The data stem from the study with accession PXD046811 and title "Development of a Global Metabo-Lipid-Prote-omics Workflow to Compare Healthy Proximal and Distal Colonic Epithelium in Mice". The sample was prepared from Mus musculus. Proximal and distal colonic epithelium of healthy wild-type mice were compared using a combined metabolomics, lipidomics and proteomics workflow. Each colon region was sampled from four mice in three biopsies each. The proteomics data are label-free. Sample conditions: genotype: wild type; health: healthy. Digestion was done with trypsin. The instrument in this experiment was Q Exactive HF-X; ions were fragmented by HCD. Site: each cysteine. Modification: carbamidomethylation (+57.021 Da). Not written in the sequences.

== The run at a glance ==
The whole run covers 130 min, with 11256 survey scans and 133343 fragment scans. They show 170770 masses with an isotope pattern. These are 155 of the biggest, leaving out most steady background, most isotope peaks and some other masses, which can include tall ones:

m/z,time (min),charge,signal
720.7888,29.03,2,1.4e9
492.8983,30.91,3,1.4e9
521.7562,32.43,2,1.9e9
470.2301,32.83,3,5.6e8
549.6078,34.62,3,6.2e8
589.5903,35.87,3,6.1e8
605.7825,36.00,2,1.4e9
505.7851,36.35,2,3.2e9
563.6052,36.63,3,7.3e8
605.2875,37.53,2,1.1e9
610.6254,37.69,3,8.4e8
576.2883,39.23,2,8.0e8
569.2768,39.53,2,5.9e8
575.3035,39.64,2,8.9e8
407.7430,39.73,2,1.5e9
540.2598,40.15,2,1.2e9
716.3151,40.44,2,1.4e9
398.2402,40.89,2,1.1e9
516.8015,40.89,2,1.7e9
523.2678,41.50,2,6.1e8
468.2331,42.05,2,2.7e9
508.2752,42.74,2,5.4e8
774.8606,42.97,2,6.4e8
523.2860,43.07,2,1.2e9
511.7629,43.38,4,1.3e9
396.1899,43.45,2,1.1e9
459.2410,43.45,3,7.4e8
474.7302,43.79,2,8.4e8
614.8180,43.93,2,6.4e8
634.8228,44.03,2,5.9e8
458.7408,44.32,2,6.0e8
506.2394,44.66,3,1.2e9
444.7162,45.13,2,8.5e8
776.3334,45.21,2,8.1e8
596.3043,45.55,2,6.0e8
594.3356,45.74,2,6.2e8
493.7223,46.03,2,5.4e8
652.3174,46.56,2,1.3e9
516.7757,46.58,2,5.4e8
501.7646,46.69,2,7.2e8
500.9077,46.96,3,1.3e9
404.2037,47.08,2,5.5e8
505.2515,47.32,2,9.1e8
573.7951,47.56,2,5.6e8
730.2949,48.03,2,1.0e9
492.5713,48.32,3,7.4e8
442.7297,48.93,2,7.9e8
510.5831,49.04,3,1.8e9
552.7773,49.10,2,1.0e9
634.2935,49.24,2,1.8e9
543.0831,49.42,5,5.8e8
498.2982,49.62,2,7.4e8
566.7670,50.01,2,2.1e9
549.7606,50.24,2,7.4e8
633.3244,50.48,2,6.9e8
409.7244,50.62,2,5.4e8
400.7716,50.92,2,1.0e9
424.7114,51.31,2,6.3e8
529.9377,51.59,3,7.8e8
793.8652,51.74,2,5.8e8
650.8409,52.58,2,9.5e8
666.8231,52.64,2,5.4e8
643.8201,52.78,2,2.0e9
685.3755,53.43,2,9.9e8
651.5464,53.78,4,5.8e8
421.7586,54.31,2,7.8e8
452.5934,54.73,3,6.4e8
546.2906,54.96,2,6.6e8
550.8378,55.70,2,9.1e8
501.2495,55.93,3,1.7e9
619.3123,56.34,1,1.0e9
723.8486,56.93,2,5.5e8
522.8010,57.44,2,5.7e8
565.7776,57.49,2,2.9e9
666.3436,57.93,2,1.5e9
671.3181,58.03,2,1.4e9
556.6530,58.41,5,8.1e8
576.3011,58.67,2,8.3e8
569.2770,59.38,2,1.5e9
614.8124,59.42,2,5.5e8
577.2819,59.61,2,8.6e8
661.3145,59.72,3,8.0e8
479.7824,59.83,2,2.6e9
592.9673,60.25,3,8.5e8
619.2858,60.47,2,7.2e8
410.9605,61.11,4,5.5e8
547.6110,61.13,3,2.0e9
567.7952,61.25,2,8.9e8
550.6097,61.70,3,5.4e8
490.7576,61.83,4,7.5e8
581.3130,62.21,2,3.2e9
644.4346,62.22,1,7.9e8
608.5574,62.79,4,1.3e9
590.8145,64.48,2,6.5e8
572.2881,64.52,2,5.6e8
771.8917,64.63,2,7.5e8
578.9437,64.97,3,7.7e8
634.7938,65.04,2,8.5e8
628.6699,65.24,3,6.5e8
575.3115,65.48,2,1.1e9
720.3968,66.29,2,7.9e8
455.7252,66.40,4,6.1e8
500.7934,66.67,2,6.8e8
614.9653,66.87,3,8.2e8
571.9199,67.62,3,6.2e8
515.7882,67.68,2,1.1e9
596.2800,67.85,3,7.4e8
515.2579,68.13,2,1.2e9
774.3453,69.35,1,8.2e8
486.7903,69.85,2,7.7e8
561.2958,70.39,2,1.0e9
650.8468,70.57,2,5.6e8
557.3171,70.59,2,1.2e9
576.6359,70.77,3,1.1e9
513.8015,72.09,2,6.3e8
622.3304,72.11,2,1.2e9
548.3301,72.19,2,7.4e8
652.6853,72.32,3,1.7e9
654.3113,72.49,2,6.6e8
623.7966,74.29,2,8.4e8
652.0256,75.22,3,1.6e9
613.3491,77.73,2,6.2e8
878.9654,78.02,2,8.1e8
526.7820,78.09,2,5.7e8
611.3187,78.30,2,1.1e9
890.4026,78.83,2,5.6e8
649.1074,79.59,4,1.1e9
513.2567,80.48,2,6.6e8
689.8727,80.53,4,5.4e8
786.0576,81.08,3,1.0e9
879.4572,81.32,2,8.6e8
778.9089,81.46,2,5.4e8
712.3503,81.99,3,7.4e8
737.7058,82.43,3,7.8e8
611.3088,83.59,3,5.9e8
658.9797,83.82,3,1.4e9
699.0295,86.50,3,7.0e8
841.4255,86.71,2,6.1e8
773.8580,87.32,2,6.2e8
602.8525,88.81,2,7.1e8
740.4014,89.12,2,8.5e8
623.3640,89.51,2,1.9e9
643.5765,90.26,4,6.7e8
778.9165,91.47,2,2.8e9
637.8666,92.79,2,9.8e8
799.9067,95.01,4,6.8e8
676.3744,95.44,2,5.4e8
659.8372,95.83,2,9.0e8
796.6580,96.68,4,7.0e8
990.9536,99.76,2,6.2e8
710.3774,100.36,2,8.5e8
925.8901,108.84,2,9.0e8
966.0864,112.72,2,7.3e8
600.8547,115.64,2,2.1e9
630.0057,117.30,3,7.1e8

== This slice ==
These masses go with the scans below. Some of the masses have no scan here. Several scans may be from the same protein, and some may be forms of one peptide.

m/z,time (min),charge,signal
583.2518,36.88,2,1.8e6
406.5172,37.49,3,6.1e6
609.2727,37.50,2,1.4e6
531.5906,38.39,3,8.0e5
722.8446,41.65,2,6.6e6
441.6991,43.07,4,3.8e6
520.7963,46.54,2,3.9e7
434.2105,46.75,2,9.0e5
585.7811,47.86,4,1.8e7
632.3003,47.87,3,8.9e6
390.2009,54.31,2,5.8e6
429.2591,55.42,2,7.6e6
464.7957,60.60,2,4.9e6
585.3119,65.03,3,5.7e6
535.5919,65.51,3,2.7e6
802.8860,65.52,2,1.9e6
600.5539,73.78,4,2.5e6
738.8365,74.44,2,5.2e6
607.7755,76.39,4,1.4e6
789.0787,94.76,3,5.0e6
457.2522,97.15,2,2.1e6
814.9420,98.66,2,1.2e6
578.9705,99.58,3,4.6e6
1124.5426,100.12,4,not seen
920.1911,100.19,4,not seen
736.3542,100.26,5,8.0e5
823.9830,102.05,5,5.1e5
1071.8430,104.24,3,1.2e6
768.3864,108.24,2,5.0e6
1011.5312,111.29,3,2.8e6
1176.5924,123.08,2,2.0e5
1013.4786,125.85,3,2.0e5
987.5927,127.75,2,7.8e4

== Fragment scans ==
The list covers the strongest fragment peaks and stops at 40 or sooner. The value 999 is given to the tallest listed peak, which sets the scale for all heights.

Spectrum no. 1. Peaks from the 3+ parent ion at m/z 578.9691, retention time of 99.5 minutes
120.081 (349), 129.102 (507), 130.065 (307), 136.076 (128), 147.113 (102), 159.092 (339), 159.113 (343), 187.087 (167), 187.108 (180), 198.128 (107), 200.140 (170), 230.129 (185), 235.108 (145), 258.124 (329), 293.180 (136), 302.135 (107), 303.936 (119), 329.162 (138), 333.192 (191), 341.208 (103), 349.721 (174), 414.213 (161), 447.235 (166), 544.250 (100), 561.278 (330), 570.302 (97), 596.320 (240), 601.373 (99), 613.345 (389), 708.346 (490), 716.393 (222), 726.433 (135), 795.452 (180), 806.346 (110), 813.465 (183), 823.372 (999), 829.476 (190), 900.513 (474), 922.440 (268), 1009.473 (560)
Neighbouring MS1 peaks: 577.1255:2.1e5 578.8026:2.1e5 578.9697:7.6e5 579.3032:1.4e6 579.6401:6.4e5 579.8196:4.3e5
Annotation: 120.081 [imm F], 129.102 [y1-H2O], 147.113 [y1], 159.092 [imm W], 159.113 [SV-CO internal], 187.108 [SV internal], 200.140 [b2], 302.135 [SVD internal], 333.192 [y2], 414.213 [LNW internal], 447.235 [y3], 544.250 [y4-NH3], 561.278 [y4], 596.320 [b5-NH3], 613.345 [b5], 708.346 [y5], 726.433 [b6], 795.452 [b7-H2O], 806.346 [y6-NH3], 813.465 [b7], 823.372 [y6], 922.440 [y7], 1009.473 [y8]
Best match: AKLNWLSVDFNNWK
ID confidence: very strong
Protein: Prostaglandin E synthase 3 (Ptges3, Q9R0Q7)
Likely also present: AWALDIAELR, 2+, precursor 579.32. Ions: 258.124 [b2], 329.162 [b3], 716.393 [y6], 829.476 [y7], 900.513 [y8]

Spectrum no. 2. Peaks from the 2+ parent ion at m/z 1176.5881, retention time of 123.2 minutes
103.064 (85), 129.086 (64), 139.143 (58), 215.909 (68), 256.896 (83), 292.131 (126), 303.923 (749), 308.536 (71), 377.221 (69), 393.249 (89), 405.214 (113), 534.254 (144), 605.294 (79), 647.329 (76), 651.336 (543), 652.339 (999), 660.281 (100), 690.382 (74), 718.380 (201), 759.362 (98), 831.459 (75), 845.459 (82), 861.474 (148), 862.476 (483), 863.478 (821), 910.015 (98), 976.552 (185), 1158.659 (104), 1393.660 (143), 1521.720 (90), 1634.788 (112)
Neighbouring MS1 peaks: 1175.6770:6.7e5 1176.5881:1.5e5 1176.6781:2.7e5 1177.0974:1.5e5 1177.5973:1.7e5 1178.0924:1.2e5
Annotation: 292.131 [b3], 377.221 [a4], 405.214 [b4], 534.254 [b5], 647.329 [b6], 690.382 [a7], 718.380 [b7], 759.362 [y8], 831.459 [b8], 1393.660 [y13], 1521.720 [y14], 1634.788 [y15]
Best match: GAYIELALQTYQEIVTSHSAAS
ID confidence: strong
Protein: Small ribosomal subunit protein mS22 (Mrps22, Q9CXW2)

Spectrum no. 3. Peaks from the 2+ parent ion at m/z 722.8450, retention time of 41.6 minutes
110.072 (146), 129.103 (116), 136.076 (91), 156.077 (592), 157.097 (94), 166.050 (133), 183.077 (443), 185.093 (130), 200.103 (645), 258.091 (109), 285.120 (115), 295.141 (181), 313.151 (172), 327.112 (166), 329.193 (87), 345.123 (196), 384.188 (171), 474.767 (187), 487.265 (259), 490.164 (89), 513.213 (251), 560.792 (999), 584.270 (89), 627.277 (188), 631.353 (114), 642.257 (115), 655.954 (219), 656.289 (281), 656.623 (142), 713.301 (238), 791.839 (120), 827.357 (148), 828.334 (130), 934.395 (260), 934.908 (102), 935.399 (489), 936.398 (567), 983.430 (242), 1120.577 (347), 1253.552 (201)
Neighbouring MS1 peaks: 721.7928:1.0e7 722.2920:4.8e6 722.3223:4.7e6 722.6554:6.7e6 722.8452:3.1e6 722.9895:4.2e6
Annotation: -
Best match: no reliable match

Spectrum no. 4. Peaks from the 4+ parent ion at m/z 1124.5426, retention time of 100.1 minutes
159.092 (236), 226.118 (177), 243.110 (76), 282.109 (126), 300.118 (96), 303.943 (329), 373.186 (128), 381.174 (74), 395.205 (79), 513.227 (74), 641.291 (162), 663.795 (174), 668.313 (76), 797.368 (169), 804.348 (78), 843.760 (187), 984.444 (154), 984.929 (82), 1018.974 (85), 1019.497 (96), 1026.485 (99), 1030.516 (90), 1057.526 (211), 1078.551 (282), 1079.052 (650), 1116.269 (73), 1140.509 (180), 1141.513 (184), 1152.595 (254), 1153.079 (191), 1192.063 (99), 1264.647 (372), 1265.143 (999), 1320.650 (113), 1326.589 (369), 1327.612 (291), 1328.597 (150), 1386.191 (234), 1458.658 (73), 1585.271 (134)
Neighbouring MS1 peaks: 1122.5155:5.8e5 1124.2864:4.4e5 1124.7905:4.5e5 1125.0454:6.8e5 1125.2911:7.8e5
Annotation: 159.092 [imm W], 226.118 [QP internal], 243.110 [QN internal], 282.109 [PDS-H2O internal], 300.118 [PDS internal], 373.186 [PQF internal], 395.205 [b4], 641.291 [PDSVNQ internal], 663.795 [b11++], 668.313 [b6], 797.368 [b7], 804.348 [b14-H2O++], 843.760 [y21+++], 1026.485 [b9], 1030.516 [y17++], 1079.052 [y18++], 1140.509 [b10], 1141.513 [b10 M+1], 1152.595 [y19++], 1265.143 [y21++], 1320.650 [y22-NH3++], 1326.589 [b11], 1386.191 [y23++], 1585.271 [y27++]
Best match: HSGLCLETQNWPDSVNQPQFPPALLRPGEEYN(deam)HTTWFK
ID confidence: moderate
Protein: Galactose mutarotase (Galm, Q8K157), if the peptide is right

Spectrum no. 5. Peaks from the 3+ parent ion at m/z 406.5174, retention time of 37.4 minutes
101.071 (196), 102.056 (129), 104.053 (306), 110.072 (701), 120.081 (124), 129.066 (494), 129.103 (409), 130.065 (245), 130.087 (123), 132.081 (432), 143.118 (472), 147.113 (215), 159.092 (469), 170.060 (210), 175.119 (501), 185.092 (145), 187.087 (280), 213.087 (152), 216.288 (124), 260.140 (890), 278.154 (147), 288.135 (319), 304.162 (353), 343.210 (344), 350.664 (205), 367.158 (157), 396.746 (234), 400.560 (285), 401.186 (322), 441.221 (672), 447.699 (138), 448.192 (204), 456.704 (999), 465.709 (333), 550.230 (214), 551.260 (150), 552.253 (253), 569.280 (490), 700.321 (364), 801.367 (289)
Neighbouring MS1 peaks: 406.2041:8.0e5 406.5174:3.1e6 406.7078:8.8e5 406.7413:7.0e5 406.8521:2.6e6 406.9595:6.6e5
Annotation: 101.071 [imm Q], 102.056 [imm E], 104.053 [imm M], 110.072 [imm H], 159.092 [imm W], 175.119 [y1], 260.140 [a2], 288.135 [b2], 304.162 [y2], 350.664 [y5++], 401.186 [y6++], 441.221 [y3], 456.704 [y7-H2O++], 465.709 [y7++], 550.230 [y8-NH3++], 552.253 [y4-NH3], 569.280 [y4], 700.321 [y5], 801.367 [y6]
Best match: TWETMQHER
ID confidence: very strong
Protein: Gasdermin-D (Gsdmd, Q9D8T2)

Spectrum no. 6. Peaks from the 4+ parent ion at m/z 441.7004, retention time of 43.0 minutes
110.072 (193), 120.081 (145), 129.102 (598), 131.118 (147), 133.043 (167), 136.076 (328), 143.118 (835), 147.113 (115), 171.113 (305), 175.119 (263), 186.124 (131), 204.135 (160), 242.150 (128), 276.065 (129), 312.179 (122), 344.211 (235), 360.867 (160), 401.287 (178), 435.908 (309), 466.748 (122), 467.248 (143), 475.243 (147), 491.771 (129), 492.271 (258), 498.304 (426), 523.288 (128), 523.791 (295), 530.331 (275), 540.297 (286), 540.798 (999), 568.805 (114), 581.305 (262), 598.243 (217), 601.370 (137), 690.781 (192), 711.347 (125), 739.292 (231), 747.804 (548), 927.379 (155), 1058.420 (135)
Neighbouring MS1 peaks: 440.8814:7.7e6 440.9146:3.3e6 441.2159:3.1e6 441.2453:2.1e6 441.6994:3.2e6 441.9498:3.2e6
Annotation: 110.072 [imm H], 133.043 [imm C(cam)], 136.076 [imm Y], 143.118 [a2], 171.113 [b2], 175.119 [y1], 312.179 [y2], 475.243 [y3], 598.243 [y8++], 690.781 [y10++], 739.292 [y11-NH3++], 747.804 [y11++], 927.379 [y6], 1058.420 [y7]
Best match: VAVNGQHMCEYYHR
ID confidence: very strong
Protein: Galectin-9 (Lgals9, O08573)

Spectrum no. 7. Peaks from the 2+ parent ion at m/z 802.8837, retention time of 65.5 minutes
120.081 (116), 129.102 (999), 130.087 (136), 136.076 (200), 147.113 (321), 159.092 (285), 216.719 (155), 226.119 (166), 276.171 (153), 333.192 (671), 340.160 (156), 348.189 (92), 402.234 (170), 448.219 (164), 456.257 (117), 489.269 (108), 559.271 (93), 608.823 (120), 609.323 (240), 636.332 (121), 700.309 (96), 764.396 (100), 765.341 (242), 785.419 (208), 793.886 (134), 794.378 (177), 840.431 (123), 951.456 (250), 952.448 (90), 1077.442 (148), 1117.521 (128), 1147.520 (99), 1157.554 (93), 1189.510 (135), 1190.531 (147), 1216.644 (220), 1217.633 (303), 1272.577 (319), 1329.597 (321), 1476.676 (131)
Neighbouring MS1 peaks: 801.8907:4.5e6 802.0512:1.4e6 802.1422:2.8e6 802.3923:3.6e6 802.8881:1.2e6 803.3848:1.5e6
Annotation: 120.081 [imm F], 129.102 [y1-H2O], 130.087 [y1-NH3], 136.076 [imm Y], 147.113 [y1], 159.092 [imm W], 276.171 [b2], 333.192 [y2], 448.219 [y3], 765.341 [y6], 793.886 [precursor-H2O++], 794.378 [precursor-NH3++], 840.431 [b7], 951.456 [y8], 1157.554 [b10], 1272.577 [b11], 1329.597 [y11], 1476.676 [y12]
Best match: KFSYQSVTTDDWK
ID confidence: very strong
Protein: Leukotriene A-4 hydrolase (Lta4h, P24527)
Likely also present: KENCPACSQLPQNIQFSPSAK, 3+, precursor 802.05. Ions: 402.234 [y4], 489.269 [y5], 636.332 [y6], 700.309 [b6], 764.396 [y7]

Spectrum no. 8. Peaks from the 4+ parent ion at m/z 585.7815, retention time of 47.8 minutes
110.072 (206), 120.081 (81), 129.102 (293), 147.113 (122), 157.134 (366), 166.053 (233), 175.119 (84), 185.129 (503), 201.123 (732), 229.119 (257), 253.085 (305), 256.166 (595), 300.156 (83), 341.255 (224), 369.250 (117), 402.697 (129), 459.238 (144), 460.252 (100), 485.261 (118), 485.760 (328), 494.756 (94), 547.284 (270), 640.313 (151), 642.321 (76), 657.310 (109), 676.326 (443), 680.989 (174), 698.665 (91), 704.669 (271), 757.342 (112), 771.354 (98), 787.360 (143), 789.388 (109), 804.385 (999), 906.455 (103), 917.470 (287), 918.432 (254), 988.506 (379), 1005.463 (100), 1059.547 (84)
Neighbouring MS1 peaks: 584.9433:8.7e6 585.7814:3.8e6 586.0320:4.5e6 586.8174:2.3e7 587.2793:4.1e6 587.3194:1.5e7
Annotation: 110.072 [imm H], 120.081 [imm F], 129.102 [y1-H2O], 147.113 [y1], 201.123 [a2], 229.119 [b2], 256.166 [LAA internal], 300.156 [b3], 657.310 [y16+++], 680.989 [y17+++], 704.669 [y18+++]
Best match: DLAAFDKSHDQAVHTYQEHK
ID confidence: weak
Protein: Leukotriene A-4 hydrolase (Lta4h, P24527), if the peptide is right
Likely also present: QRIDEFESM(ox), 2+, precursor 585.76. Ions: 166.053 [y1], 253.085 [y2], 642.321 [b5], 789.388 [b6], 918.432 [b7], 1005.463 [b8]

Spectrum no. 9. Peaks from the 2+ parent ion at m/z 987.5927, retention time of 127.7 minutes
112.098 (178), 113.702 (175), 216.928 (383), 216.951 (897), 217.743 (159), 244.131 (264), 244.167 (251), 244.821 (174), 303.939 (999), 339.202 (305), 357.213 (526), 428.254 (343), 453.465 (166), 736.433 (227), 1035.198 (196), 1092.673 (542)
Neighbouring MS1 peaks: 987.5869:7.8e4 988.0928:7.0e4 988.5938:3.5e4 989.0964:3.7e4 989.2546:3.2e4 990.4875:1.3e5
Annotation: -
Best match: no reliable match

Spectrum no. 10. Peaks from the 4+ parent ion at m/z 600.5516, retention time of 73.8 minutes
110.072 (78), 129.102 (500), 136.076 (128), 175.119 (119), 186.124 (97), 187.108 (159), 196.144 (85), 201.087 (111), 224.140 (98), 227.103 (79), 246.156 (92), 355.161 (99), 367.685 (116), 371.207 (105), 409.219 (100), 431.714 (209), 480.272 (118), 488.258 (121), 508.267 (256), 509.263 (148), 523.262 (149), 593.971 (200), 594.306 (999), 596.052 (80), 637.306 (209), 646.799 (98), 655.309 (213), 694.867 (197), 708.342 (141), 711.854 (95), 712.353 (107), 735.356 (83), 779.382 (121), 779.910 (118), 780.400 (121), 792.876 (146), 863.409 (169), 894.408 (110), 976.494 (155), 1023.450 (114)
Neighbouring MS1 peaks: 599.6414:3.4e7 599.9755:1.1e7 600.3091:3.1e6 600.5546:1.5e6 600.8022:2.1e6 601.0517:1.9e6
Annotation: 110.072 [imm H], 129.102 [y1-H2O], 355.161 [b3-H2O], 367.685 [y6++], 523.262 [b8++], 596.052 [precursor-H2O++++], 712.353 [b11++], 863.409 [y7], 976.494 [y8]
Best match: KEDM(ox)LQQRQLHLEGALCWK
ID confidence: weak
Protein: Rho guanine nucleotide exchange factor 18 (Arhgef18, Q6P9R4), if the peptide is right

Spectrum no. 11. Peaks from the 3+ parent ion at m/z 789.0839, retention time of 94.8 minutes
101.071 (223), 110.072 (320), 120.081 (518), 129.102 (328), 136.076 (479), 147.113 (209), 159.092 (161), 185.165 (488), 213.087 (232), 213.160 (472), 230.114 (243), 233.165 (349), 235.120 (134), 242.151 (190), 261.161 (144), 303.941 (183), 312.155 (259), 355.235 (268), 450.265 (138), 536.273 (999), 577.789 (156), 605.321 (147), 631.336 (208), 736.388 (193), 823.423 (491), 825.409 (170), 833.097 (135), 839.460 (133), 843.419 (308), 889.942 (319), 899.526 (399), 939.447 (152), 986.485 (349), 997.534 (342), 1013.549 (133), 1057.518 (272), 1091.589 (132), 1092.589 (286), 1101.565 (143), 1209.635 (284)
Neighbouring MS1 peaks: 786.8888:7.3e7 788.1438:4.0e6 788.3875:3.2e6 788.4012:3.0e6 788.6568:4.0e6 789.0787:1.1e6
Annotation: 129.102 [y1-H2O], 136.076 [imm Y], 147.113 [y1], 185.165 [a2], 213.087 [DP internal], 213.160 [b2], 312.155 [VDP internal], 536.273 [y4], 605.321 [b11++], 736.388 [y6], 823.423 [y7], 986.485 [y8], 1057.518 [y9], 1209.635 [b11]
Best match: LVVDLKDVDPDVAYSSIPYEK
ID confidence: strong
Protein: Leukotriene A-4 hydrolase (Lta4h, P24527)

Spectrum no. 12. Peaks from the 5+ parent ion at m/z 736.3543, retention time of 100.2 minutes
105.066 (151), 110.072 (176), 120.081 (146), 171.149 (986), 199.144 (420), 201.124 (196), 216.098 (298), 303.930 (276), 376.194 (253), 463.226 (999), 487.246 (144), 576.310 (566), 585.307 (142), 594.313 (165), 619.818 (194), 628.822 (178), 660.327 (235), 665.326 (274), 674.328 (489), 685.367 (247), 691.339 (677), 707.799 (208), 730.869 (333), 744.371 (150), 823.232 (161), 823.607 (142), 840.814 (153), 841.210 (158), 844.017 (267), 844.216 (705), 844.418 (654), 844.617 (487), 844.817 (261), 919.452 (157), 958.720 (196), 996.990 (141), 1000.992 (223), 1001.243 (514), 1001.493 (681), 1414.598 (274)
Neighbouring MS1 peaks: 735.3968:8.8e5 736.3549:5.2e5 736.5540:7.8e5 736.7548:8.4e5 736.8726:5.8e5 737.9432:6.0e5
Annotation: 110.072 [imm H], 120.081 [imm F], 376.194 [y3], 463.226 [y4], 487.246 [b8++], 576.310 [y5], 585.307 [b10-H2O++], 594.313 [b10++], 665.326 [b11-H2O++], 674.328 [b11++], 691.339 [y6], 730.869 [b12++], 919.452 [y8]
Best match: TLHLQHNELTCIPEGFEHLSCLEDLDLSSNR
ID confidence: strong
Protein: Leucine-rich repeat-containing protein 40 (Lrrc40, Q9CRC8)

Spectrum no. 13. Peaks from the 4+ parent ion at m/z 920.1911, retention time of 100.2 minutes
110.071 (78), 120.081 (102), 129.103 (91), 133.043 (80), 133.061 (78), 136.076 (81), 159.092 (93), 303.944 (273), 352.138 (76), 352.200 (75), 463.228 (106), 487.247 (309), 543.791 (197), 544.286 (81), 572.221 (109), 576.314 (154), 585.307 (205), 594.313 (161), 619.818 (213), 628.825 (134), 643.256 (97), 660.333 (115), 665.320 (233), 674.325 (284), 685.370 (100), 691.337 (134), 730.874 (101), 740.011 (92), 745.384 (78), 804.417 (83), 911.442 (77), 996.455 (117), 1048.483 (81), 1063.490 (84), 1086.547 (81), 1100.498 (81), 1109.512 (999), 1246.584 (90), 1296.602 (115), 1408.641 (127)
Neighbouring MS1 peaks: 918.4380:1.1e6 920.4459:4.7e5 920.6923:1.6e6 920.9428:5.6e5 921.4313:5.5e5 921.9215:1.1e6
The same neutral mass as scan 12, in a different charge state and at about the same time. Recurring here: that scan's b8++, b10++, b11++, b12++, y4, y5 and y6.
Annotation: 110.071 [imm H], 120.081 [imm F], 133.043 [imm C(cam)], 352.200 [b3], 463.228 [y4], 487.247 [b8++], 543.791 [b9++], 576.314 [y5], 585.307 [b10-H2O++], 594.313 [b10++], 665.320 [b11-H2O++], 674.325 [b11++], 691.337 [y6], 730.874 [b12++], 740.011 [y19+++], 804.417 [y7], 996.455 [y17++], 1048.483 [y9], 1100.498 [y19-H2O++], 1109.512 [y19++], 1296.602 [y22++], 1408.641 [y12]
Best match: TLHLQHNELTCIPEGFEHLSCLEDLDLSSNR
ID confidence: strong
Protein: Leucine-rich repeat-containing protein 40 (Lrrc40, Q9CRC8)

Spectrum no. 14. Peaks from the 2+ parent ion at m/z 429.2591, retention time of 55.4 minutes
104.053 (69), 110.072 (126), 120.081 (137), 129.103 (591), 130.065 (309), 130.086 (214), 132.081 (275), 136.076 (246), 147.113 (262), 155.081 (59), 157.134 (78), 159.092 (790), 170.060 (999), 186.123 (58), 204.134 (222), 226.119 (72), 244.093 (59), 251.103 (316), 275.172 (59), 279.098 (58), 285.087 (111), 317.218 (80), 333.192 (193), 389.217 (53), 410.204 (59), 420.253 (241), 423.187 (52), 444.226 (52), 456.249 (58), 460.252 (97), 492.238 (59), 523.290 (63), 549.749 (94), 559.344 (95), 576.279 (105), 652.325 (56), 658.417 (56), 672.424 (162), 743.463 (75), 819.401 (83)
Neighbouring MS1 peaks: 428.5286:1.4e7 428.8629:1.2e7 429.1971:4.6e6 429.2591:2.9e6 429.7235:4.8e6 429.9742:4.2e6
Annotation: 129.103 [y1-H2O], 130.086 [y1-NH3], 147.113 [y1], 186.123 [y2-H2O], 204.134 [y2], 317.218 [y3], 410.204 [b4-H2O], 420.253 [precursor-H2O++], 523.290 [b5-H2O], 559.344 [y5], 658.417 [y6]
Best match: QAVELLGK
ID confidence: very strong
Protein: Gamma-soluble NSF attachment protein (Napg, Q9CWZ7)

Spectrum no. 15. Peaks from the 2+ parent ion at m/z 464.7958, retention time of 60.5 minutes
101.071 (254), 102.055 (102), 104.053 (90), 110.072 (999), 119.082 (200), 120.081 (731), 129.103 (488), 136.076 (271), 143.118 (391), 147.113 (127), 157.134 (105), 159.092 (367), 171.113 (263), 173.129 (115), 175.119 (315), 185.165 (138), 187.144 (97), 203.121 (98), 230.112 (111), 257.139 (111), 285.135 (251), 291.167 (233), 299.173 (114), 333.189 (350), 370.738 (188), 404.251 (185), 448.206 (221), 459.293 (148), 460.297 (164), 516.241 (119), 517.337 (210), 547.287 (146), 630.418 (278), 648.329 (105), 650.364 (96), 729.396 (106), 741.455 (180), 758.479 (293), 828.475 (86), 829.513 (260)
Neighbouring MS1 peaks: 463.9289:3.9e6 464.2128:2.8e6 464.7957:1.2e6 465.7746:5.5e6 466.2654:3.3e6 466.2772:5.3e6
Annotation: 101.071 [imm Q], 129.103 [y1-H2O], 143.118 [a2], 147.113 [y1], 171.113 [b2], 291.167 [y3], 299.173 [b3], 370.738 [y7-H2O++], 404.251 [y4], 517.337 [y5], 630.418 [y6], 741.455 [y7-NH3], 758.479 [y7], 829.513 [y8]
Best match: VAQLLIGSK
ID confidence: very strong
Protein: Gasdermin-D (Gsdmd, Q9D8T2)

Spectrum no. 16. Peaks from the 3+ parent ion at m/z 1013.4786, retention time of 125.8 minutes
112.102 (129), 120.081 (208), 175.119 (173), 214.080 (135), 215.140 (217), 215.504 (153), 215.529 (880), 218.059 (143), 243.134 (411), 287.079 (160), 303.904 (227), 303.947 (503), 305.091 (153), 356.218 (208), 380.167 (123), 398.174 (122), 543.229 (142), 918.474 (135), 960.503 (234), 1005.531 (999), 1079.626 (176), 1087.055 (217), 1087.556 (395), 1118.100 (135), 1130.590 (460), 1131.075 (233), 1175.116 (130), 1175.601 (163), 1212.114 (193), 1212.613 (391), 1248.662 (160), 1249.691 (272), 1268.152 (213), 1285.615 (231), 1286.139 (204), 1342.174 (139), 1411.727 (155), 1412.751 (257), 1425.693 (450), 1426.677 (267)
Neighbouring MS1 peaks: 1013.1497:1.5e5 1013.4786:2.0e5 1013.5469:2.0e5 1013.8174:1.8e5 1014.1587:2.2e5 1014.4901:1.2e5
Annotation: 120.081 [imm F], 175.119 [y1], 218.059 [b2], 287.079 [b3-H2O], 305.091 [b3], 398.174 [SYF internal], 1079.626 [y9], 1087.556 [y18++], 1131.075 [y19++], 1212.613 [y20++], 1286.139 [y21++]
Best match: GCSYFYSYPAVCDFLQ(deam)HNNLLSILR
ID confidence: very weak
Alternative assignments: GCSYFYSYPAVCDFLQHNNLLSILR at M+1 [very weak]; GCSYFYSYPAVCDFLQHNN(deam)LLSILR [very weak]
Protein: Protein phosphatase 3 catalytic subunit alpha (Ppp3ca, P63328), if the peptide is right

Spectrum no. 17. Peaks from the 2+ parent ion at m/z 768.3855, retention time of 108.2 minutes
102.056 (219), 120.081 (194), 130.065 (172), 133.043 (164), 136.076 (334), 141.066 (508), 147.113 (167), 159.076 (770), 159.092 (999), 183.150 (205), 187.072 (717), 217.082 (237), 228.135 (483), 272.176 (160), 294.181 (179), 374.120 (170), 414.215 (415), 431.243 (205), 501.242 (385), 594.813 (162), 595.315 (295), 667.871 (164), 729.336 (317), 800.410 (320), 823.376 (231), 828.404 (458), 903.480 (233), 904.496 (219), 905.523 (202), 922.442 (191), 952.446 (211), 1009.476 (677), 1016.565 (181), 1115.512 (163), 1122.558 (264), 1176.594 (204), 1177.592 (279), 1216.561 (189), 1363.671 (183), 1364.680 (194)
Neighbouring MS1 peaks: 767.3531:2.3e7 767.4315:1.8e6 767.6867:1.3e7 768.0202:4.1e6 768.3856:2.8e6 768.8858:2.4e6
Against scan 1, the neutral mass is about 199.13 Da lighter. The peaks in common include that scan's y1, y6, y7 and y8. Moved by the same mass: scan 1's b5 to 414.215 (b3 here).
Annotation: 120.081 [imm F], 147.113 [y1], 159.092 [imm W], 228.135 [b2], 414.215 [b3], 823.376 [y6], 922.442 [y7], 1009.476 [y8], 1122.558 [y9]
Best match: LNWLSVDFNNWK
ID confidence: very strong
Protein: Prostaglandin E synthase 3 (Ptges3, Q9R0Q7)

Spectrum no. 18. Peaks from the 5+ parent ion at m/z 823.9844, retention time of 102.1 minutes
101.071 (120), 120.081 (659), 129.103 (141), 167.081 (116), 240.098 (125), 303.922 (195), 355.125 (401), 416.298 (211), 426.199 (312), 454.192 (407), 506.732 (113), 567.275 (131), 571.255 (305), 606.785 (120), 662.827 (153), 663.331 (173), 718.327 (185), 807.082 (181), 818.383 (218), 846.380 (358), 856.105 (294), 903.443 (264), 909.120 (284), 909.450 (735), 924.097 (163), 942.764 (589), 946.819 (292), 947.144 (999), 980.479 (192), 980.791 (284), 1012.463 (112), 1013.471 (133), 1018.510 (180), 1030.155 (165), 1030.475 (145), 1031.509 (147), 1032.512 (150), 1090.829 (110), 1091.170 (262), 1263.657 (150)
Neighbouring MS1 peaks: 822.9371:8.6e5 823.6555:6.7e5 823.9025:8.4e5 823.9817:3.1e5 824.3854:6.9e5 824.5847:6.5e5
Annotation: -
Best match: unknown

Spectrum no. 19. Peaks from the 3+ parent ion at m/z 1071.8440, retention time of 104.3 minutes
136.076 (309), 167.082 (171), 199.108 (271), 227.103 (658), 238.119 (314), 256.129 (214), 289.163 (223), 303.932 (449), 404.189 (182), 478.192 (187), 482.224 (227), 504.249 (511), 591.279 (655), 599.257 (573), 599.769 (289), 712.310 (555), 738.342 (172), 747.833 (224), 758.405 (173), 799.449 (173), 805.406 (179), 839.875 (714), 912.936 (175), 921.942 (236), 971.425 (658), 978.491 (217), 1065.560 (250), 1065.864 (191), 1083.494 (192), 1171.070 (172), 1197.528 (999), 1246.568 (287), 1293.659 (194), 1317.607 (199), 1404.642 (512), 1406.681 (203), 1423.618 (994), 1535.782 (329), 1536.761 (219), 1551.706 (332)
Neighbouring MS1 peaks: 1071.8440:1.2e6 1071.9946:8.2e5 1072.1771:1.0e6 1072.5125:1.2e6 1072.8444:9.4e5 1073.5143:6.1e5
Annotation: 136.076 [imm Y], 199.108 [EP-CO internal], 227.103 [EP internal], 238.119 [PSA-H2O internal], 256.129 [PSA internal], 482.224 [PSAPE internal], 599.257 [y10++], 712.310 [y12++], 747.833 [y13++], 839.875 [y15++], 971.425 [y8], 1065.560 [b9], 1197.528 [y10], 1293.659 [b11], 1423.618 [y12], 1535.782 [b13]
Best match: YSCVNLSIKDILEPSAPEPEPECFGSFK
ID confidence: strong
Protein: Gasdermin-D (Gsdmd, Q9D8T2)
Likely also present: AAGYDLFSAYDYTISPMEK, 2+, precursor 1071.49. Ions: 478.192 [b5], 504.249 [y4], 591.279 [b6], 738.342 [b7], 1246.568 [y10], 1317.607 [y11], 1404.642 [y12], 1551.706 [b14]

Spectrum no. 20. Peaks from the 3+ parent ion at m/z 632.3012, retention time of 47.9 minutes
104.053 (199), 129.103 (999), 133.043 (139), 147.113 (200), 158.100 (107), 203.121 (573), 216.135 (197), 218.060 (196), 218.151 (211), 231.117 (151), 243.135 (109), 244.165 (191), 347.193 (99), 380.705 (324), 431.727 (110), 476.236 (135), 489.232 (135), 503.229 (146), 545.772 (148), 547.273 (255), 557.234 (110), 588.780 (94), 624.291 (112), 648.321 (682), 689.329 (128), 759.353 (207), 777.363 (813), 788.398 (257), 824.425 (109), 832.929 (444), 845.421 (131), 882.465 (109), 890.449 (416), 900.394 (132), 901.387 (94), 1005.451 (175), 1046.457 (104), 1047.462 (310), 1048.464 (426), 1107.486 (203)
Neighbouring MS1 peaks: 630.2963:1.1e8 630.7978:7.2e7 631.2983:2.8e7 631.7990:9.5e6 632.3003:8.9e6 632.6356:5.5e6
Annotation: 104.053 [imm M], 129.103 [b2++], 133.043 [imm C(cam)], 147.113 [y1], 218.060 [GC internal], 218.151 [y2], 243.135 [LE internal], 347.193 [y3], 476.236 [y4], 503.229 [b9++], 547.273 [y5], 624.291 [b11++], 648.321 [y6], 689.329 [b6], 759.353 [y7-H2O], 777.363 [y7], 788.398 [b7], 845.421 [b8], 890.449 [y8], 1005.451 [b9]
Best match: KKMEDGVGCLETAEEAK
ID confidence: very strong
Protein: Myosin-9 (Myh9, Q8VDD5)

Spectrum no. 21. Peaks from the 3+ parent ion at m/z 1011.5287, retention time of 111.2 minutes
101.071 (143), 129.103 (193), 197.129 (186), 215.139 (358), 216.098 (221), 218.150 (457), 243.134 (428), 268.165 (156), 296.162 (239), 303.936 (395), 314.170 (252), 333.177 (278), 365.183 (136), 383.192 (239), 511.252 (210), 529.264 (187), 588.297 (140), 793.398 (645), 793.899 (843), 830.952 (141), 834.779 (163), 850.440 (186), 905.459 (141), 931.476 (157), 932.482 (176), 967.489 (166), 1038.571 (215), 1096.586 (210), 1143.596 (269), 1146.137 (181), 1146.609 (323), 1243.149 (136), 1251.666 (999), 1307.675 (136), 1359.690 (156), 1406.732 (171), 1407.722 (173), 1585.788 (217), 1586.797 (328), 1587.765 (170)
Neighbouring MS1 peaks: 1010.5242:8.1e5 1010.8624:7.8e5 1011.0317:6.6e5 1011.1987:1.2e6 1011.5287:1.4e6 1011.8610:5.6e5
Annotation: 101.071 [imm Q], 793.398 [y15++], 793.899 [y15++ M+1], 931.476 [y17++], 1585.788 [y15], 1586.797 [y15 M+1]
Best match: LAAGSPVYLDLAYLPGGGAGHLDQNFFLR
ID confidence: weak
Protein: Microtubule-associated protein 1S (Map1s, Q8C052), if the peptide is right

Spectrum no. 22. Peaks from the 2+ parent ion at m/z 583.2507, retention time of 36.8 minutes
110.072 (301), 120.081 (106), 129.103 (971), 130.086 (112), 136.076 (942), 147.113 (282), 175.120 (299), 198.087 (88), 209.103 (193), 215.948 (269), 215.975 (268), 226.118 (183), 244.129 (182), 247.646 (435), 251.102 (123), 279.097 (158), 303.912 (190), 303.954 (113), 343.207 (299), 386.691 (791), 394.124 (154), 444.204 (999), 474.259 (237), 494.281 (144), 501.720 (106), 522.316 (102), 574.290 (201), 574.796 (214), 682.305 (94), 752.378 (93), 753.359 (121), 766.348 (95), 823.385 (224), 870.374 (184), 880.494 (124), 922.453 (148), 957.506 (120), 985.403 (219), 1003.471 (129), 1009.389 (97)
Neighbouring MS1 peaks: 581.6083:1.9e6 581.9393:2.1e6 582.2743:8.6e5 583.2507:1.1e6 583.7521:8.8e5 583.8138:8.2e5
Annotation: 136.076 [imm Y], 175.120 [y1], 251.102 [a2], 279.097 [b2], 386.691 [y5++], 394.124 [b3], 444.204 [y6++], 494.281 [y3], 501.720 [y7++], 870.374 [y6-NH3], 985.403 [y7-NH3]
Best match: YDDYDRYR
ID confidence: very strong
Protein: Serine/arginine-rich splicing factor 10 (Srsf10, Q9R0U0)

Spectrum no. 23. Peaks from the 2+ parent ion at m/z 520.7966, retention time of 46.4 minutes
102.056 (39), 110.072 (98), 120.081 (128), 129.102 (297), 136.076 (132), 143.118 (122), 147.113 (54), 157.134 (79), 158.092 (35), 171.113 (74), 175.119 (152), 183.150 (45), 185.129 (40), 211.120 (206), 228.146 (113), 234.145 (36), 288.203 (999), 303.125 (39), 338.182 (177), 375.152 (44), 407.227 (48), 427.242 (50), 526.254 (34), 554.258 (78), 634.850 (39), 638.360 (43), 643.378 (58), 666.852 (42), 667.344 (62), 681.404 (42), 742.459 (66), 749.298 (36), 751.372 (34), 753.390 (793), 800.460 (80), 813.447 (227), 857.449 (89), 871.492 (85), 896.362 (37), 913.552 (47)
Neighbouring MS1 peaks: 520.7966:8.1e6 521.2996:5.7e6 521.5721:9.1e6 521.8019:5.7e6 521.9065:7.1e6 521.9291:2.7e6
Annotation: 102.056 [imm E], 157.134 [AL-CO internal], 158.092 [y1-NH3], 175.119 [y1], 185.129 [AL internal], 211.120 [b2-NH3], 228.146 [b2], 288.203 [y2], 407.227 [y7++], 526.254 [PALED internal], 638.360 [b6], 753.390 [b7], 813.447 [y7]
Best match: ARPALEDLR
ID confidence: strong
Protein: Apolipoprotein A-I (Apoa1, Q00623)
Likely also present: HSHQDSGFITDYR, 3+, precursor 521.57. Ions: 338.182 [y2], 554.258 [y4], 667.344 [y5], 749.298 [b7], 896.362 [b8]

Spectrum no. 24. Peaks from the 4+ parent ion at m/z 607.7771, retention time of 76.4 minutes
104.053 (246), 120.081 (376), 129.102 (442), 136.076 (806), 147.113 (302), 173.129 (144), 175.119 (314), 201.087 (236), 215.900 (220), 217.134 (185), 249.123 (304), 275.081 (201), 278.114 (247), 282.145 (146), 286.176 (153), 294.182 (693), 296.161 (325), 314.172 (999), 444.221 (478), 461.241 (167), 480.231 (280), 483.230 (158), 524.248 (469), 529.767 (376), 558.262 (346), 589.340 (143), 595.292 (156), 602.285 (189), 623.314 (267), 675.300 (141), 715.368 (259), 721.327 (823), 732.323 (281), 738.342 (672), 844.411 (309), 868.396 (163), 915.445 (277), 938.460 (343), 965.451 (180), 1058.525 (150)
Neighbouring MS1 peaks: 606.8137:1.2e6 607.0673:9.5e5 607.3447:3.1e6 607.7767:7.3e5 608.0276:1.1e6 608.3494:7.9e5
Annotation: 104.053 [imm M], 120.081 [imm F], 136.076 [imm Y], 175.119 [y1], 275.081 [CN internal], 278.114 [YN internal], 282.145 [b7+++], 444.221 [y4], 480.231 [b8++], 483.230 [y8++], 529.767 [b9++], 558.262 [y5], 595.292 [b10++], 675.300 [b11++], 721.327 [y6], 732.323 [b12++], 868.396 [y7], 965.451 [y8], 1058.525 [b9]
Best match: KLHNSYTDVMCNPFYNPGDR
ID confidence: very strong
Protein: Trafficking protein particle complex subunit 2-like protein (Trappc2l, Q9JME7)
Likely also present: EGLAELYEYK, 2+, precursor 607.80. Ions: 147.113 [y1], 602.285 [y4], 715.368 [y5], 844.411 [y6], 915.445 [y7]

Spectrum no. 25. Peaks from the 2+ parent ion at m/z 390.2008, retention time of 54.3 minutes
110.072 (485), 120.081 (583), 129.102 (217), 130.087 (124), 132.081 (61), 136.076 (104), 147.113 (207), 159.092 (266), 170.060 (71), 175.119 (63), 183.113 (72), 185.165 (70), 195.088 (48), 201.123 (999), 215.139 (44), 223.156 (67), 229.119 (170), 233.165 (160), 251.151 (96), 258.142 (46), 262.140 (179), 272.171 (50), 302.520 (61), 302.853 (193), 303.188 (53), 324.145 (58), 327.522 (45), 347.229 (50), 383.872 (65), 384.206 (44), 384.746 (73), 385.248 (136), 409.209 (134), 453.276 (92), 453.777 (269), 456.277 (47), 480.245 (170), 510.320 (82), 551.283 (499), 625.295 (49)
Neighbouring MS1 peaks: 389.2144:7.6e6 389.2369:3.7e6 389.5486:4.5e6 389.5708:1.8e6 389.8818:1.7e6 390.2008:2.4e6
Annotation: 120.081 [imm F], 129.102 [y1-H2O], 130.087 [y1-NH3], 147.113 [y1], 201.123 [a2], 229.119 [b2], 262.140 [y2], 409.209 [y3], 480.245 [y4], 551.283 [y5]
Best match: DLAAFDK
ID confidence: weak
Alternative assignments: DIAAFDK [weak]
The I/L forms fit the peaks equally well.
Protein: Leukotriene A-4 hydrolase (Lta4h, P24527) (or a close relative)

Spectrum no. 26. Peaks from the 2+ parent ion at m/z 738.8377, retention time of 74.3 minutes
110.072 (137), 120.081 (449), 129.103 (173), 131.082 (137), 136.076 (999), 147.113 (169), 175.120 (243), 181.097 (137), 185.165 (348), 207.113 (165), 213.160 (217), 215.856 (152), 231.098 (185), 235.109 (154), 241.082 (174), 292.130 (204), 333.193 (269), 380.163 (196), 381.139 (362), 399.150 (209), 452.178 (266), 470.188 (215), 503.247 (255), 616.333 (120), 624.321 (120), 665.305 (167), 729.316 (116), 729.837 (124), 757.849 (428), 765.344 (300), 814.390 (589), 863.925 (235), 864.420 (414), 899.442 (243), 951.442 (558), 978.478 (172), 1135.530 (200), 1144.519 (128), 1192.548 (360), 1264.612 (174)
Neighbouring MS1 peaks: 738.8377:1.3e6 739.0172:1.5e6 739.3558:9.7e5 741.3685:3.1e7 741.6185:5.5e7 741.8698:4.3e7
Compared with scan 7, this peptide measures about 128.09 Da lighter. Recurring here: that scan's y1, y2, y6 and y8.
Annotation: 120.081 [imm F], 129.103 [y1-H2O], 136.076 [imm Y], 147.113 [y1], 207.113 [a2], 235.109 [b2], 333.193 [y2], 380.163 [b3-H2O], 665.305 [y11++], 729.837 [precursor-H2O++], 765.344 [y6], 864.420 [y7], 951.442 [y8]
Best match: FSYQSVTTDDWK
ID confidence: very strong
Protein: Leukotriene A-4 hydrolase (Lta4h, P24527)

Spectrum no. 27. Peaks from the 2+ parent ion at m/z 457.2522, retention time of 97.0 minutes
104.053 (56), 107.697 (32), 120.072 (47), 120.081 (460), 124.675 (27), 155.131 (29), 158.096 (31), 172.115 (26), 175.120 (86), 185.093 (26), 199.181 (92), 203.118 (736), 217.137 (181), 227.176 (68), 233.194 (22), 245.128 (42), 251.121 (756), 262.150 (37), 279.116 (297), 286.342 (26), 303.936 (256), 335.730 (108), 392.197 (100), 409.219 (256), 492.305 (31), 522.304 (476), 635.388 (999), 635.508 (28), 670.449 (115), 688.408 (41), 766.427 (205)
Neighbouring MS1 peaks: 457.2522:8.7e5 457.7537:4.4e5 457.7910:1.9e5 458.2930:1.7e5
Annotation: 104.053 [imm M], 120.081 [imm F], 175.120 [y1], 199.181 [LL-CO internal], 227.176 [LL internal], 245.128 [y2-NH3], 251.121 [a2], 262.150 [y2], 279.116 [b2], 392.197 [b3], 409.219 [y3], 522.304 [y4], 635.388 [y5], 766.427 [y6]
Best match: FMLLFSR
ID confidence: very strong
Protein: AP-1 complex subunit sigma-1A (Ap1s1, P61967) (or a close relative)

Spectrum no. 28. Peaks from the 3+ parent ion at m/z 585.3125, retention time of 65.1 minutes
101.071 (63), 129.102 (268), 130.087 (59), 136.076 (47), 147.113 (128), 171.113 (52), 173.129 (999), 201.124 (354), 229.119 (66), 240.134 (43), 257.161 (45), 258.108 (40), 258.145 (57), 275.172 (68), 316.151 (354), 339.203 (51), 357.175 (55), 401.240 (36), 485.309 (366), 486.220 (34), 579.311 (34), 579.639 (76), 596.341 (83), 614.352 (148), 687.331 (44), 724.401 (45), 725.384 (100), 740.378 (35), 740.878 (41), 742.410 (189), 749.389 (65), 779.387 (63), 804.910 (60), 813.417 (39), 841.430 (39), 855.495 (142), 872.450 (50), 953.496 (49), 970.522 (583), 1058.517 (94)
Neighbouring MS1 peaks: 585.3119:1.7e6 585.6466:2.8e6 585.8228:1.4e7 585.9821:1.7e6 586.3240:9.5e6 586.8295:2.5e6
Annotation: 101.071 [imm Q], 129.102 [y1-H2O], 130.087 [y1-NH3], 147.113 [y1], 240.134 [b2-NH3], 257.161 [b2], 258.145 [y2-NH3], 275.172 [y2], 357.175 [y5++], 579.311 [precursor-H2O+++], 579.639 [precursor-NH3+++], 687.331 [b6], 740.378 [b12++], 740.878 [y12-NH3++], 749.389 [y12++], 804.910 [y13-NH3++], 813.417 [y13++], 841.430 [y6]
Best match: KQSVEDILKDHWQK
ID confidence: very strong
Protein: Phosphoglucomutase-1 (Pgm1, Q9D0F9)
Likely also present: SIDLQEPLQK, 2+, precursor 585.82. Ions: 201.124 [b2], 316.151 [b3], 485.309 [y4], 614.352 [y5], 742.410 [y6], 855.495 [y7], 970.522 [y8]

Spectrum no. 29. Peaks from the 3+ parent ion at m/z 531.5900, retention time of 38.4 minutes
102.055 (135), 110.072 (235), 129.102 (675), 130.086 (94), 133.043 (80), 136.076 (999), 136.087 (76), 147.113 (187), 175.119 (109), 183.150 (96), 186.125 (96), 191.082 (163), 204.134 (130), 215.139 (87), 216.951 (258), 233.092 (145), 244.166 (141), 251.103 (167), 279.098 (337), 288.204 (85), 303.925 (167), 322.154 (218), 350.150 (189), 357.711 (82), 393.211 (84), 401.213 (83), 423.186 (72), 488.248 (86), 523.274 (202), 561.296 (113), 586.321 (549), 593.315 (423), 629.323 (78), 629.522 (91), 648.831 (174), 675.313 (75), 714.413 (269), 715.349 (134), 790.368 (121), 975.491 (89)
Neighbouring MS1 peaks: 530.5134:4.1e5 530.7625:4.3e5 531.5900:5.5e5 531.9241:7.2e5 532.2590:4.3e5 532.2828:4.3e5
Annotation: 102.055 [imm E], 129.102 [y1-H2O], 130.086 [y1-NH3], 136.076 [imm Y], 147.113 [y1], 186.125 [y2-H2O], 204.134 [y2], 251.103 [a2], 279.098 [b2], 488.248 [y10++], 561.296 [y6], 593.315 [y12++], 648.831 [y13-H2O++], 715.349 [y14++], 790.368 [y8], 975.491 [y10]
Best match: YDEPLGKNDGSVNGK
ID confidence: very strong
Protein: Tubulin-folding cofactor B (Tbcb, Q9D1E6)

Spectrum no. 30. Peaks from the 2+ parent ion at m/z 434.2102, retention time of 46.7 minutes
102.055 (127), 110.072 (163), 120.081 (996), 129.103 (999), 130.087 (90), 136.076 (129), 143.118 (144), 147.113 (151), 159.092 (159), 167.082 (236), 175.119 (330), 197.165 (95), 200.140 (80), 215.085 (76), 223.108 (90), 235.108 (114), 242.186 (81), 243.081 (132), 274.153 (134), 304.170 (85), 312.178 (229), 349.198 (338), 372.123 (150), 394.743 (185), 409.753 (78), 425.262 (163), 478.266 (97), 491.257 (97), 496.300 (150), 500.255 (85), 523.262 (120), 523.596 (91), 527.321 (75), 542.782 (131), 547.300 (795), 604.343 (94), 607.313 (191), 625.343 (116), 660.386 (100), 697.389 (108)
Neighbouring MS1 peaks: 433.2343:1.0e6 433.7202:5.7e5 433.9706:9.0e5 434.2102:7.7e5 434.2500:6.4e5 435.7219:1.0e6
Annotation: 102.055 [imm E], 110.072 [imm H], 175.119 [y1], 215.085 [a2], 243.081 [b2], 304.170 [y5-H2O++], 312.178 [y2], 372.123 [b3], 425.262 [y3], 496.300 [y4], 625.343 [y5]
Best match: (pyro)-QMEALHR
ID confidence: very strong
Protein: Small ribosomal subunit protein uS2m (Mrps2, Q924T2)

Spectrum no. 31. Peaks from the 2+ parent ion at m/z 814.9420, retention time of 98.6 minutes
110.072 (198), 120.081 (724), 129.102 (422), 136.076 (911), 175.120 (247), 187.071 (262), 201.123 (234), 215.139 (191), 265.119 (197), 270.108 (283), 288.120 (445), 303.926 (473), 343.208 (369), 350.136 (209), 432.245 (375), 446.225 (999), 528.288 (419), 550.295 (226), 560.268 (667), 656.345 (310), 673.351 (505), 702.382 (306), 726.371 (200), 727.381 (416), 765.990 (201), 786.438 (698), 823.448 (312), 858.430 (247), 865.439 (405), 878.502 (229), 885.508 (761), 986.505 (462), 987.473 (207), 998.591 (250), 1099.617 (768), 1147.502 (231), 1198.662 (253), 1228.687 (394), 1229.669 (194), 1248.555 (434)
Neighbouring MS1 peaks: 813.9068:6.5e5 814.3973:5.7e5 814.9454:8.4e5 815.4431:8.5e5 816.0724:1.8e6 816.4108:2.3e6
Annotation: 129.102 [y1-H2O], 187.071 [b2], 270.108 [b3-H2O], 288.120 [b3], 446.225 [y4], 560.268 [y5], 673.351 [y6], 726.371 [b7-H2O], 786.438 [y7], 885.508 [y8], 998.591 [y9], 1228.687 [y11]
Best match: GETLETLVLLNPSDK
ID confidence: very strong
Protein: Microtubule-associated protein 1S (Map1s, Q8C052)

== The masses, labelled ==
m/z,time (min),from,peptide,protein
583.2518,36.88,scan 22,YDDYDRYR,Srsf10
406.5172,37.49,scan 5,TWETMQHER,Gsdmd
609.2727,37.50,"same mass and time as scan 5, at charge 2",TWETMQHER,Gsdmd
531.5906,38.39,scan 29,YDEPLGKNDGSVNGK,Tbcb
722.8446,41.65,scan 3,unknown,-
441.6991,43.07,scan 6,VAVNGQHMCEYYHR,Lgals9
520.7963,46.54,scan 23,ARPALEDLR,Apoa1
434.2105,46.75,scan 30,(pyro)-QMEALHR,Mrps2
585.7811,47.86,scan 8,DLAAFDKSHDQAVHTYQEHK (uncertain),"Lta4h, if the peptide is right"
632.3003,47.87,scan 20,KKMEDGVGCLETAEEAK,Myh9
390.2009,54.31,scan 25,DLAAFDK (I or L uncertain),Lta4h (or a close relative)
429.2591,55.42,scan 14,QAVELLGK,Napg
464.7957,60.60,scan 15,VAQLLIGSK,Gsdmd
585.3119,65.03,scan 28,KQSVEDILKDHWQK,Pgm1
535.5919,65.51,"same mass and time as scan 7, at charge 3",KFSYQSVTTDDWK,Lta4h
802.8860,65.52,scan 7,KFSYQSVTTDDWK,Lta4h
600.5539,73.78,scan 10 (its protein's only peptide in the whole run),KEDM(ox)LQQRQLHLEGALCWK (uncertain),"Arhgef18, if the peptide is right (rests on one peptide)"
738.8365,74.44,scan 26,FSYQSVTTDDWK,Lta4h
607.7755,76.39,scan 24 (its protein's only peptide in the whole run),KLHNSYTDVMCNPFYNPGDR,Trappc2l (rests on one peptide)
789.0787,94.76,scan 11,LVVDLKDVDPDVAYSSIPYEK,Lta4h
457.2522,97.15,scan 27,FMLLFSR,Ap1s1 (or a close relative)
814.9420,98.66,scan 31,GETLETLVLLNPSDK,Map1s
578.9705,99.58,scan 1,AKLNWLSVDFNNWK,Ptges3
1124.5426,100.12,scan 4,HSGLCLETQNWPDSVNQPQFPPALLRPGEEYN(deam)HTTWFK (uncertain),"Galm, if the peptide is right"
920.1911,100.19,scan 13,TLHLQHNELTCIPEGFEHLSCLEDLDLSSNR,Lrrc40
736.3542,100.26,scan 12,TLHLQHNELTCIPEGFEHLSCLEDLDLSSNR,Lrrc40
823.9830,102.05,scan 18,unknown,-
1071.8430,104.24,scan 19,YSCVNLSIKDILEPSAPEPEPECFGSFK,Gsdmd
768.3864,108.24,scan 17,LNWLSVDFNNWK,Ptges3
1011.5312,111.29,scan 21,LAAGSPVYLDLAYLPGGGAGHLDQNFFLR (uncertain),"Map1s, if the peptide is right"
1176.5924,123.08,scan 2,GAYIELALQTYQEIVTSHSAAS,Mrps22
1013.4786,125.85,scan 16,GCSYFYSYPAVCDFLQ(deam)HNNLLSILR (only a guess),"Ppp3ca, if the peptide is right"
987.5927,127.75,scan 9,unknown,-

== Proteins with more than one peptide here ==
- Scans 1 and 17: 2 peptides of Prostaglandin E synthase 3 (Ptges3, Q9R0Q7). These scans cover residues 94-107 of its 160 residues.
- Scans 5, 15 and 19: 3 peptides of Gasdermin-D (Gsdmd, Q9D8T2). These scans cover residues 55-82, 130-138 and 219-227 of its 487 residues.
- Scans 7, 11, 25 and 26: 4 peptides of Leukotriene A-4 hydrolase (Lta4h, P24527). These scans cover residues 366-386, 414-426 and 574-580 of its 611 residues. 1 of the peptides could also come from a close relative. Scan 8 may belong here too.